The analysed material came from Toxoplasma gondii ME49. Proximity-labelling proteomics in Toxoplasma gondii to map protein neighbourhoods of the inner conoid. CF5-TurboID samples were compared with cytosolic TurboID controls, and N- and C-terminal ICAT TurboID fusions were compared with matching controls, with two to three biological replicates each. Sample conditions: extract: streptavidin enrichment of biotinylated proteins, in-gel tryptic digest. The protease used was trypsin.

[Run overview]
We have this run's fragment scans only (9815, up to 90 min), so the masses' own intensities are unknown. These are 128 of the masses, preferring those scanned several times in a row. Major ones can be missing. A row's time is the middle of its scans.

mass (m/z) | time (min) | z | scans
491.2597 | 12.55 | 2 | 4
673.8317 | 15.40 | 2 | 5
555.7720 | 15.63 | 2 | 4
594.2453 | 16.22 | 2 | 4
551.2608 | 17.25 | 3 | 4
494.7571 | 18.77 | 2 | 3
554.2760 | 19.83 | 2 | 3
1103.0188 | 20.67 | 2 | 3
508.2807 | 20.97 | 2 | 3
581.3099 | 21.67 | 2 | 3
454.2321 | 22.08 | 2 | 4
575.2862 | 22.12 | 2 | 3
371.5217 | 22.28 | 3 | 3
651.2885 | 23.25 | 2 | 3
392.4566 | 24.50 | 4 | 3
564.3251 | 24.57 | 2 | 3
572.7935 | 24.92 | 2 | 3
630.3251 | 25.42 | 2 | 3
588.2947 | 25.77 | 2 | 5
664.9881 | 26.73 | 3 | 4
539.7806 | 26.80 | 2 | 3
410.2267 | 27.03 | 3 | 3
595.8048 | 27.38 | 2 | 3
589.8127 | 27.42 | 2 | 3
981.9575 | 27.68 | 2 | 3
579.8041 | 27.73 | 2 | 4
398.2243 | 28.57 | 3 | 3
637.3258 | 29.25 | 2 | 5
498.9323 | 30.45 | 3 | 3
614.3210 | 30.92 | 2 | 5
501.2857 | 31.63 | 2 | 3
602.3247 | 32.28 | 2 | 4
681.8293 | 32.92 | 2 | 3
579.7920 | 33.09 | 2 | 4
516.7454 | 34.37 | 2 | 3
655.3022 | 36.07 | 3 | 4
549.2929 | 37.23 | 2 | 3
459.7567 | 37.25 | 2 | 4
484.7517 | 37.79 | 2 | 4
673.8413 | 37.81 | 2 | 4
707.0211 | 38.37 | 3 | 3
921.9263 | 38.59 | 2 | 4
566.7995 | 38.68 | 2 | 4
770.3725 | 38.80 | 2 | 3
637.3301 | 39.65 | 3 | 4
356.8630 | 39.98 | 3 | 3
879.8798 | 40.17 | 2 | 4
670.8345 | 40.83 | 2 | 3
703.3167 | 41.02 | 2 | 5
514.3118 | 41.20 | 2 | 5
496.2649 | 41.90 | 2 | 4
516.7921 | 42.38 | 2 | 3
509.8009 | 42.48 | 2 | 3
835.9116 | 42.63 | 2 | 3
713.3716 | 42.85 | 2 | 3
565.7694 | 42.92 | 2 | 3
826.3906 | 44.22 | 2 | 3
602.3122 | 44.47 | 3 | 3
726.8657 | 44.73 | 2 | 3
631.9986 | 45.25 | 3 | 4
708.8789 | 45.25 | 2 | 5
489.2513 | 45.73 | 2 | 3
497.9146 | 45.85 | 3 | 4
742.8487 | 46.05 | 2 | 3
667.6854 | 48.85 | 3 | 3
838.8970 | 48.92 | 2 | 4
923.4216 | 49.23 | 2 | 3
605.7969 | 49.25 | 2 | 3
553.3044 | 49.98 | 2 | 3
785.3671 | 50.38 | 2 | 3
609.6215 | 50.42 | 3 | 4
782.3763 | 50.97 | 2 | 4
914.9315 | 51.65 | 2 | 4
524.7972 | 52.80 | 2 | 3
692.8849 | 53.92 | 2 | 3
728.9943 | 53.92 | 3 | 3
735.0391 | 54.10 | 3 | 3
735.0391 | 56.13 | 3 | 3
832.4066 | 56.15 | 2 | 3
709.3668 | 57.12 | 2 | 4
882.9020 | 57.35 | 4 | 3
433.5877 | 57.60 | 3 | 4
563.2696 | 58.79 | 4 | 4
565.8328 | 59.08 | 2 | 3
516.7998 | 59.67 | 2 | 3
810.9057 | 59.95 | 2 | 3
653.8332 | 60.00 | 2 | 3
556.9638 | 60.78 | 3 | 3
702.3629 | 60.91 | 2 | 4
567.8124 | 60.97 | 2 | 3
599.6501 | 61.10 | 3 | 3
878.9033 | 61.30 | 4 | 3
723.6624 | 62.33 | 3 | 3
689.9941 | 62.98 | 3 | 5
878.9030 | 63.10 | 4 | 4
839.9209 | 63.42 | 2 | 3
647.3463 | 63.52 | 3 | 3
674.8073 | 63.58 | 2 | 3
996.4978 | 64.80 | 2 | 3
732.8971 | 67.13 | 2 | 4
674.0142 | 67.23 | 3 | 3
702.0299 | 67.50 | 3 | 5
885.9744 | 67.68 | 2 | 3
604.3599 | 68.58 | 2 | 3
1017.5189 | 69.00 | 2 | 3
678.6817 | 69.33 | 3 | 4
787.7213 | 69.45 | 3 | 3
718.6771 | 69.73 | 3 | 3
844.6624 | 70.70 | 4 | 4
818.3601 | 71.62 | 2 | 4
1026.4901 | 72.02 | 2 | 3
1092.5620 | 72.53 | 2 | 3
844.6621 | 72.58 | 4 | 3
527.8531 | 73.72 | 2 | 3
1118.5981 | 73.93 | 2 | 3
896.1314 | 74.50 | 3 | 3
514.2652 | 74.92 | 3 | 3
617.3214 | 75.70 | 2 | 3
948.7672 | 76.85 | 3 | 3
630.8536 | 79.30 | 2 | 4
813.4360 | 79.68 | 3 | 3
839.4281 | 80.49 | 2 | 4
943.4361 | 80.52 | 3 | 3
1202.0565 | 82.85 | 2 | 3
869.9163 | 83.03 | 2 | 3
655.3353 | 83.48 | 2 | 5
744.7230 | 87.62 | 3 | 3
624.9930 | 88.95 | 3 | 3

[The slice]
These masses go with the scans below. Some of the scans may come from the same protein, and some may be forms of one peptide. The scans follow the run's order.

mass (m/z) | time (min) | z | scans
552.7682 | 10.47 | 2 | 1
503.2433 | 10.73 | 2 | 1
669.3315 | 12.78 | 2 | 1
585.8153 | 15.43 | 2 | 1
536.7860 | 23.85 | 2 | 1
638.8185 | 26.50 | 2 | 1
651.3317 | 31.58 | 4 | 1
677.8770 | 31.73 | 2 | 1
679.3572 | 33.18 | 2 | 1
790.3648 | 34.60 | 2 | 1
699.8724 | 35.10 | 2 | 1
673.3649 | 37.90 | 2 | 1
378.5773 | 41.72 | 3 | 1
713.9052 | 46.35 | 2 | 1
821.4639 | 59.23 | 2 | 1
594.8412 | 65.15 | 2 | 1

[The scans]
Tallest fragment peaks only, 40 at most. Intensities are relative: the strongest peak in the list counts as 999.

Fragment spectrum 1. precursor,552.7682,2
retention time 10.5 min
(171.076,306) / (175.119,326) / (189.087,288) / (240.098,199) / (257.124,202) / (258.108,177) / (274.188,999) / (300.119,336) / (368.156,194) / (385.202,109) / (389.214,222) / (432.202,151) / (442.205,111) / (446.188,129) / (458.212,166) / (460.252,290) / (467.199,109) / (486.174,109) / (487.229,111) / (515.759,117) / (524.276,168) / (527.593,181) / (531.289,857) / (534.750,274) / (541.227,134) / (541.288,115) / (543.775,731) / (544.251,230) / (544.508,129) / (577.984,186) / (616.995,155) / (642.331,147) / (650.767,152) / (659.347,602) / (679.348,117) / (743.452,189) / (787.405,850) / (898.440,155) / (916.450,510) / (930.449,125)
Possible identities:
#1 STEQQAADVR [99%]
From: Uncharacterized protein (TGME49_254570, S8GSZ6)
Assignments:
y(2): 274.188
y(5): 531.289
y(7): 787.405
y(6): 659.347
y(8): 916.450
b(3)-H2O: 300.119
y(1): 175.119
b(2)-H2O: 171.076
y(4): 460.252
b(2): 189.087
precursor-NH3++: 544.251
y(3): 389.214
internal QQ: 257.124
internal EQ-H2O: 240.098
internal EQ: 258.108
y(8)-H2O: 898.440
b(4): 446.188
y(7)-H2O++: 385.202

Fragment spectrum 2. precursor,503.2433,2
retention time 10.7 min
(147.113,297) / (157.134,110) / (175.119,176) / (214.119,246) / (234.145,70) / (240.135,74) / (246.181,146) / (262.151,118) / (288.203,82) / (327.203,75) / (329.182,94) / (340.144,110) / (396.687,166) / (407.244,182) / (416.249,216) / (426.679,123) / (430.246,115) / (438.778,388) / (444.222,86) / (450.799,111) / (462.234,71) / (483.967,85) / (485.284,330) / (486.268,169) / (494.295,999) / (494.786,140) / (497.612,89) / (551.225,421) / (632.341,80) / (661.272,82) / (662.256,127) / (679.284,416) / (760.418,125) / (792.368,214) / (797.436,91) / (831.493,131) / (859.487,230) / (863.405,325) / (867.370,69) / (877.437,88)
Possible identities:
#1 AAALQC(cam)ESR [99%]
From: Uncharacterized protein (TGME49_254570, S8GSZ6)
Assignments:
y(4): 551.225
y(5): 679.284
y(7): 863.405
b(3): 214.119
y(6): 792.368
y(1): 175.119
y(6)++: 396.687
y(5)-NH3: 662.256
y(2): 262.151
y(5)++: 340.144
y(5)-H2O: 661.272
b(4): 327.203

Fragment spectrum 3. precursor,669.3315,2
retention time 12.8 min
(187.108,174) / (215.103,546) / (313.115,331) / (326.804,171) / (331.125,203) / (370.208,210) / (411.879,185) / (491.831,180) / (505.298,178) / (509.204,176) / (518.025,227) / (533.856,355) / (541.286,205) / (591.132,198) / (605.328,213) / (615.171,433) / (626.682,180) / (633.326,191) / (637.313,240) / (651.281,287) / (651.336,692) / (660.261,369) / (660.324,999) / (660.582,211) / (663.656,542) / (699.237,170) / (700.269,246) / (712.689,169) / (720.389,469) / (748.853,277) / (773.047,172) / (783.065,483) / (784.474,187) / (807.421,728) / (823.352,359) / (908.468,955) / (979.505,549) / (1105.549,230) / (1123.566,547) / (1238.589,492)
Possible identities:
#1 VDGSATSSQSGLTK [99%]
From: Uncharacterized protein (TGME49_254570, S8GSZ6)
Assignments:
precursor-H2O++: 660.324
y(9): 908.468
y(8): 807.421
y(10): 979.505
y(12): 1123.566
b(2): 215.103
y(13): 1238.589
y(7): 720.389
y(12)-H2O: 1105.549
internal DGSA: 331.125
y(5): 505.298
a(2): 187.108

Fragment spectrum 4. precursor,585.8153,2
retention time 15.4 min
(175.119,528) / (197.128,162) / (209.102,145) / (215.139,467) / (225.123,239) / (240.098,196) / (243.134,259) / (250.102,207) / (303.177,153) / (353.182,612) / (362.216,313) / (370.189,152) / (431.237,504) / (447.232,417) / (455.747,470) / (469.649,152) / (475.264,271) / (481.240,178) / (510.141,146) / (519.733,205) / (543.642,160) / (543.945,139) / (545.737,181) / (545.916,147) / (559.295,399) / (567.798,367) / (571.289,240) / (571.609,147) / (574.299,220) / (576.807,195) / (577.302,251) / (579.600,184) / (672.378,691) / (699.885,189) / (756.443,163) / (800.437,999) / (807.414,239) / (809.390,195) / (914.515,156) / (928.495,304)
Possible identities:
#1 EIQQLQQQR [99%]
From: Uncharacterized protein (TGME49_254570, S8GSZ6)
Assignments:
y(6): 800.437
y(5): 672.378
b(3)-H2O: 353.182
y(1): 175.119
y(3): 431.237
a(2): 215.139
y(4): 559.295
y(7): 928.495
b(2): 243.134
precursor-NH3++: 577.302
b(2)-H2O: 225.123
precursor-H2O++: 576.807
b(4)-H2O: 481.240
y(2): 303.177

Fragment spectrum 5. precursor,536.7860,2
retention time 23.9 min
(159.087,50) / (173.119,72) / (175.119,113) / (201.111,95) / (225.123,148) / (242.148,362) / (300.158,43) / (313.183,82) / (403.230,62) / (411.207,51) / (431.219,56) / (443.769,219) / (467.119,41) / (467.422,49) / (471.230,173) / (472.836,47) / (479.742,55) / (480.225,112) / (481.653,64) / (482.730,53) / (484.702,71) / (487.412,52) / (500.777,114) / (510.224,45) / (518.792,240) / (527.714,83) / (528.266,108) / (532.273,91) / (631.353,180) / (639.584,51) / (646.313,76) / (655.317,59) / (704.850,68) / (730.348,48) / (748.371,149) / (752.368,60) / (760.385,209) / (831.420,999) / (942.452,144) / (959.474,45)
Possible identities:
#1 LQAEVEEVR [99%]
From: Uncharacterized protein (TGME49_254570, S8GSZ6)
Assignments:
y(7): 831.420
b(2): 242.148
y(6): 760.385
b(2)-NH3: 225.123
y(8)-NH3: 942.452
y(1): 175.119
precursor-NH3++: 528.266
y(4): 532.273
b(3): 313.183
y(3): 403.230
y(8): 959.474
internal AEV: 300.158

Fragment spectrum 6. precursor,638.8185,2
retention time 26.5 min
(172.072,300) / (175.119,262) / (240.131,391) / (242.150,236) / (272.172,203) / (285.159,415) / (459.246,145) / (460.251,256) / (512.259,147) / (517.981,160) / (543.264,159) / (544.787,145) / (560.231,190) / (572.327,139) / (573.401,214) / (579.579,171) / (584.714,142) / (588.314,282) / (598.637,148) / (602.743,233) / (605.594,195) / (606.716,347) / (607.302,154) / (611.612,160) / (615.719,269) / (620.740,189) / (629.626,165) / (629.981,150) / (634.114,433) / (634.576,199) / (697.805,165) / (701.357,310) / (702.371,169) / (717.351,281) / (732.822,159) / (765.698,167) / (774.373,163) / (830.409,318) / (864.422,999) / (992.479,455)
Possible identities:
#1 GNLQFEQSTPR [99%]
From: Uncharacterized protein (TGME49_312830, S8ERI3)
Assignments:
y(7): 864.422
y(8): 992.479
b(3): 285.159
b(2): 172.072
y(5): 588.314
y(6): 717.351
y(1): 175.119
y(4): 460.251
y(2): 272.172

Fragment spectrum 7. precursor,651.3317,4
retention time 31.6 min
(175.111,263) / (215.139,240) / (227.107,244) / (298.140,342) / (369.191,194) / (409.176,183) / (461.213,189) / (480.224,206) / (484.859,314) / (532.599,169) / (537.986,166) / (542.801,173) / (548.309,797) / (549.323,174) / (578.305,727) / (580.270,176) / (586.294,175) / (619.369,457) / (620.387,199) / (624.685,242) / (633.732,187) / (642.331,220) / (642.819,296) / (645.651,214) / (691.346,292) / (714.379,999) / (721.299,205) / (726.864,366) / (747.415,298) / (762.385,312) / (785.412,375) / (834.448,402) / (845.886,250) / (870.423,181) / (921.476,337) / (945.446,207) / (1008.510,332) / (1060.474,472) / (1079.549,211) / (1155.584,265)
Possible identities:
#1 LPHSHAASSPVAPEAAASSSQAPLYR [90%]
From: Beta'-coat protein (TGME49_235020, S8GEA9)
Assignments:
b(12)++: 578.305
y(7): 834.448
b(15)++: 726.864
internal APE: 298.140
y(8): 921.476
y(9): 1008.510
b(16)++: 762.385
y(6): 747.415
b(14)++: 691.346
b(12): 1155.584
y(10): 1079.549
b(9)-H2O: 870.423

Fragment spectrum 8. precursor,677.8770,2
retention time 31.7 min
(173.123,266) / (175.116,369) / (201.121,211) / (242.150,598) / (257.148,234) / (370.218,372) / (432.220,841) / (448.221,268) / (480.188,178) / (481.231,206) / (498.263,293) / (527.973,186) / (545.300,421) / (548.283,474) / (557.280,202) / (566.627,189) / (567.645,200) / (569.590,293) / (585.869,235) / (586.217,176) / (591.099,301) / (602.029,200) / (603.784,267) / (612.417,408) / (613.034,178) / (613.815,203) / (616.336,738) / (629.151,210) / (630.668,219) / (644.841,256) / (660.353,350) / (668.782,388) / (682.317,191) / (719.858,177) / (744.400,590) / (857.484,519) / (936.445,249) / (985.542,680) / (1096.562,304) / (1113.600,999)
Possible identities:
#1 LQQQLQAIGAER [99%]
From: Uncharacterized protein (TGME49_254570, S8GSZ6)
Assignments:
y(10): 1113.600
y(4): 432.220
y(6): 616.336
y(9): 985.542
b(2): 242.150
y(7): 744.400
y(8): 857.484
y(5): 545.300
y(1): 175.116
b(4): 498.263

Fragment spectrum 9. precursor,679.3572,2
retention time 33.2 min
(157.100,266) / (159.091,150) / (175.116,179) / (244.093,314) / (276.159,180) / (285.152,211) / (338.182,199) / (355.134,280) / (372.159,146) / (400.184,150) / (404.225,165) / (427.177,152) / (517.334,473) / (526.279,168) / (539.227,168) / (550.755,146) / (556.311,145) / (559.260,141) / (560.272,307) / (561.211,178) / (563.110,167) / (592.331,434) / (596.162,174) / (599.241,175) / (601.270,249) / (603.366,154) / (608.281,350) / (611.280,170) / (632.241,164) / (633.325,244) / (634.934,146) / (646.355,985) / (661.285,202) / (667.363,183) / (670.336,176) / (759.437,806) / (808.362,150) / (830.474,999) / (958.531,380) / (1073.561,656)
Possible identities:
#1 GVQDQAIELQTR [99%]
From: Uncharacterized protein (TGME49_254570, S8GSZ6)
Assignments:
y(7): 830.474
y(5): 646.355
y(6): 759.437
y(9): 1073.561
y(8): 958.531
internal QD: 244.093
b(2): 157.100
b(3): 285.152
y(1): 175.116
y(3): 404.225
b(4): 400.184

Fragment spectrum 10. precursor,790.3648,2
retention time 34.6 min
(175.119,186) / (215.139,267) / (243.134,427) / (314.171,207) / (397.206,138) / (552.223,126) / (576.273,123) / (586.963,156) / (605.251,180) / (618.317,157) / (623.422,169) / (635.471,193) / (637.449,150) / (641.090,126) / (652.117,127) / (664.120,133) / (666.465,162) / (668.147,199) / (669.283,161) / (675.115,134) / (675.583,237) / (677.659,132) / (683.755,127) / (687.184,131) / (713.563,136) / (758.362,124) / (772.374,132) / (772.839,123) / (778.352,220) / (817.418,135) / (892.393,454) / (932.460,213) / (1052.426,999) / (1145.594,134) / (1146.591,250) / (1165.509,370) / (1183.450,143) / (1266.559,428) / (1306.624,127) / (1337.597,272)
Possible identities:
#1 LEATLC(cam)NC(cam)QDSLR [99%]
From: Uncharacterized protein (TGME49_312830, S8ERI3)
Assignments:
y(8): 1052.426
y(7): 892.393
y(10): 1266.559
b(2): 243.134
y(9): 1165.509
y(11): 1337.597
a(2): 215.139
y(6): 778.352
b(3): 314.171
y(1): 175.119
y(5): 618.317
b(4)-H2O: 397.206

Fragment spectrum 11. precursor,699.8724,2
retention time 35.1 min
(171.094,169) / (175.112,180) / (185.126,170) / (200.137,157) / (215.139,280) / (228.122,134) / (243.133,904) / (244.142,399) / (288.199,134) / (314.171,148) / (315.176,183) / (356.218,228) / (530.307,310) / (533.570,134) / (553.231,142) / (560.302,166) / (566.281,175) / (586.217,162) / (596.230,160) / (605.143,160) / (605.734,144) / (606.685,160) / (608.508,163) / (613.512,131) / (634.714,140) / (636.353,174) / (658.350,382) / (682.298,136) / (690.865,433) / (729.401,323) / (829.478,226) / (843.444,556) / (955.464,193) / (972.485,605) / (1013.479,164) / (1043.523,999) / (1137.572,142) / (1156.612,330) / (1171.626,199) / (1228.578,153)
Possible identities:
#1 LEIAENAQNQLR [99%]
From: Uncharacterized protein (TGME49_254570, S8GSZ6)
Assignments:
y(9): 1043.523
b(2): 243.133
y(8): 972.485
y(7): 843.444
precursor-H2O++: 690.865
y(10): 1156.612
y(6): 729.401
y(4): 530.307
a(2): 215.139
b(3): 356.218
y(8)-NH3: 955.464
internal EIA: 314.171
y(2): 288.199

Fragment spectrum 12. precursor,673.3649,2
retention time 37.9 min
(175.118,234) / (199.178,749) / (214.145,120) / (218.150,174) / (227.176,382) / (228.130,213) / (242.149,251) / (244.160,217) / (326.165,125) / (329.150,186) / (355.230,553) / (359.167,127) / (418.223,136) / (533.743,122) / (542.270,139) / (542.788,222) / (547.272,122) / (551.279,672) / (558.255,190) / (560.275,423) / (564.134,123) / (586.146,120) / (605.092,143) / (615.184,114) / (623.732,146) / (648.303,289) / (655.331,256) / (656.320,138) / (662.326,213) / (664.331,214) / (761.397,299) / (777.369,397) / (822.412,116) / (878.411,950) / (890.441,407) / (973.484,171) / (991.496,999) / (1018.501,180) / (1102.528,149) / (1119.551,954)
Possible identities:
#1 LLQLTETEAEAK [99%]
From: Uncharacterized protein (TGME49_254570, S8GSZ6)
Assignments:
y(9): 991.496
y(10): 1119.551
y(8): 878.411
a(2): 199.178
y(10)-H2O++: 551.279
b(3): 355.230
y(10)++: 560.275
y(7): 777.369
b(2): 227.176
internal LQ: 242.149
y(2): 218.150
y(9)-H2O: 973.484
y(10)-NH3: 1102.528
y(4): 418.223
y(5): 547.272
Probably co-isolated: LNTQEVEC(cam)VVR (2+, m/z 673.84): y(1) 175.118, y(5) 662.326, y(6) 761.397, y(7) 890.441, y(8) 1018.501

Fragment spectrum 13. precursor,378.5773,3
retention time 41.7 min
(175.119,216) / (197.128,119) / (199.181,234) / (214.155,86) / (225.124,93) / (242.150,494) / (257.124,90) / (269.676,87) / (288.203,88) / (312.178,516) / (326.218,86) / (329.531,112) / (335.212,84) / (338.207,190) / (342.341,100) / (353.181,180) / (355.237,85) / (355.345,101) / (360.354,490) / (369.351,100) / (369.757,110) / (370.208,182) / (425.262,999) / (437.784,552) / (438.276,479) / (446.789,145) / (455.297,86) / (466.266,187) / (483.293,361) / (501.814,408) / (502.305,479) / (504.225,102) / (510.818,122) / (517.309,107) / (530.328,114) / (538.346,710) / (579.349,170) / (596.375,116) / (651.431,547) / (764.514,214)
Possible identities:
#1 LQQLLLLHR [99%]
From: Uncharacterized protein (TGME49_254570, S8GSZ6)
Assignments:
y(3): 425.262
y(4): 538.346
y(5): 651.431
y(2): 312.178
b(2): 242.150
y(8)-NH3++: 502.305
y(7)-NH3++: 438.276
b(4): 483.293
y(1): 175.119
y(6): 764.514
b(4)-NH3: 466.266
b(3): 370.208
b(3)-NH3: 353.181
b(5)-NH3: 579.349
y(7)++: 446.789
y(8)++: 510.818
b(5): 596.375
b(2)-NH3: 225.124
internal QQ: 257.124
y(4)++: 269.676
a(4): 455.297
y(5)++: 326.218
a(2): 214.155
internal QLL: 355.237

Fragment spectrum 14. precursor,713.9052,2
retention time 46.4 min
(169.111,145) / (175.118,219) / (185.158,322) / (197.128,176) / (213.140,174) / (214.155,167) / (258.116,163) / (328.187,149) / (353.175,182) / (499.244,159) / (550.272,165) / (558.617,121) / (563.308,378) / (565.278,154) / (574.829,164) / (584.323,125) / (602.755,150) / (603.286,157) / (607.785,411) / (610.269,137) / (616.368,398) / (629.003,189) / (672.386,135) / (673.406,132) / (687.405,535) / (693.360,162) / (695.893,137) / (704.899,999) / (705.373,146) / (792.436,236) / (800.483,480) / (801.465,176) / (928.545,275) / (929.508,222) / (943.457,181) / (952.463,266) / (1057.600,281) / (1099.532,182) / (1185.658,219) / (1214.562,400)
Possible identities:
#1 QLQEQLATLQVR [99%]
From: Uncharacterized protein (TGME49_254570, S8GSZ6)
Assignments:
precursor-H2O++: 704.899
y(6): 687.405
y(7): 800.483
y(5): 616.368
y(9): 1057.600
y(8): 928.545
y(10): 1185.658
y(1): 175.118
b(3)-NH3: 353.175
a(2): 214.155
b(4): 499.244
precursor-NH3++: 705.373
b(5)-NH3: 610.269
y(10)-H2O++: 584.323

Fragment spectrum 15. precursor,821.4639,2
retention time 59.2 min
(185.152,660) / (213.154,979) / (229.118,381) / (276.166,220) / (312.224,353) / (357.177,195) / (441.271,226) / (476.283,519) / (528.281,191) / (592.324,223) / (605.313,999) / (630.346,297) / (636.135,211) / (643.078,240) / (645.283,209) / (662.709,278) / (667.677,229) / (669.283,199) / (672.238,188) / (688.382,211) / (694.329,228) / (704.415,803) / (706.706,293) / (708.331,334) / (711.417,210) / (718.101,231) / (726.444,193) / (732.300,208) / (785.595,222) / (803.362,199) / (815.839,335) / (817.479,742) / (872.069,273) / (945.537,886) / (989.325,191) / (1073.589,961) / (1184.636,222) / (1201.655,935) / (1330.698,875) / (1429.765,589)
Possible identities:
#1 LVVEQQQLVESLTR [99%]
From: Uncharacterized protein (TGME49_254570, S8GSZ6)
Assignments:
y(9): 1073.589
y(10): 1201.655
y(8): 945.537
y(11): 1330.698
y(7): 817.479
y(12): 1429.765
y(4): 476.283
internal VE: 229.118
b(4): 441.271
y(10)-H2O++: 592.324
y(10)-NH3: 1184.636
y(2): 276.166
internal VEQ: 357.177

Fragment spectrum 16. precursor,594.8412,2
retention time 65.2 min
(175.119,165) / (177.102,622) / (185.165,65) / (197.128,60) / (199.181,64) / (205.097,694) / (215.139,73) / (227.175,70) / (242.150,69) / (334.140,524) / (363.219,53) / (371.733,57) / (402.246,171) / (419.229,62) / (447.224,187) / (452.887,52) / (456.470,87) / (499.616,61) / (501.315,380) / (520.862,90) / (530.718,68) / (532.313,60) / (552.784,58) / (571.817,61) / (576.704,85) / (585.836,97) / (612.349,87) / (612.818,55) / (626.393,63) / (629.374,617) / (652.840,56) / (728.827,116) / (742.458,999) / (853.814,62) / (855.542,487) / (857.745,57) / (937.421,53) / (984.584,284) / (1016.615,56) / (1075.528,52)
Possible identities:
#1 GFEILQVNLR [99%]
From: Beta'-coat protein (TGME49_235020, S8GEA9)
Assignments:
y(6): 742.458
b(2): 205.097
a(2): 177.102
y(5): 629.374
b(3): 334.140
y(7): 855.542
y(4): 501.315
y(8): 984.584
b(4): 447.224
y(3): 402.246
y(1): 175.119
precursor-H2O++: 585.836
y(5)-NH3: 612.349
internal IL: 227.175
internal LQ: 242.150
internal IL-CO: 199.181
a(4): 419.229
y(6)++: 371.733
y(6)-NH3++: 363.219

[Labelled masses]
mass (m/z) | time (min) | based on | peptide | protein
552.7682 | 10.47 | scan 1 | STEQQAADVR | Uncharacterized protein (S8GSZ6)
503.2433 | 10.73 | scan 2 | AAALQC(cam)ESR | Uncharacterized protein (S8GSZ6)
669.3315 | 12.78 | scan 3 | VDGSATSSQSGLTK | Uncharacterized protein (S8GSZ6)
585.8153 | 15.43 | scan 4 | EIQQLQQQR | Uncharacterized protein (S8GSZ6)
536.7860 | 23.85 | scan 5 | LQAEVEEVR | Uncharacterized protein (S8GSZ6)
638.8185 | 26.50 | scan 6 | GNLQFEQSTPR | Uncharacterized protein (S8ERI3)
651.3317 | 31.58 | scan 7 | LPHSHAASSPVAPEAAASSSQAPLYR | Beta'-coat protein (S8GEA9)
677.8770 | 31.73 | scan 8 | LQQQLQAIGAER | Uncharacterized protein (S8GSZ6)
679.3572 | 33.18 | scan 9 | GVQDQAIELQTR | Uncharacterized protein (S8GSZ6)
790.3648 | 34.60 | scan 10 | LEATLC(cam)NC(cam)QDSLR | Uncharacterized protein (S8ERI3)
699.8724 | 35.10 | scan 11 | LEIAENAQNQLR | Uncharacterized protein (S8GSZ6)
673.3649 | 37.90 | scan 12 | LLQLTETEAEAK | Uncharacterized protein (S8GSZ6)
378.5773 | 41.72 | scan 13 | LQQLLLLHR | Uncharacterized protein (S8GSZ6)
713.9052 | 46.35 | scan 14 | QLQEQLATLQVR | Uncharacterized protein (S8GSZ6)
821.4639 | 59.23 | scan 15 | LVVEQQQLVESLTR | Uncharacterized protein (S8GSZ6)
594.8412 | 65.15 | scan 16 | GFEILQVNLR | Beta'-coat protein (S8GEA9)

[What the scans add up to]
- Scans 1, 2, 3, 4, 5, 8, 9, 11, 12, 13, 14 and 15: 12 peptides of Uncharacterized protein (TGME49_254570, S8GSZ6). These scans cover residues 152-163, 167-180, 213-224, 364-377, 458-466, 488-496, 610-621, 830-838, 868-879, 942-951, 1432-1443 and 1599-1607 of its 1972 residues.
- Scans 6 and 10: 2 peptides of Uncharacterized protein (TGME49_312830, S8ERI3). These scans cover residues 39-51 and 58-68 of its 991 residues.
- Scans 7 and 16: 2 peptides of Beta'-coat protein (TGME49_235020, S8GEA9). These scans cover residues 367-376 and 995-1020 of its 1256 residues.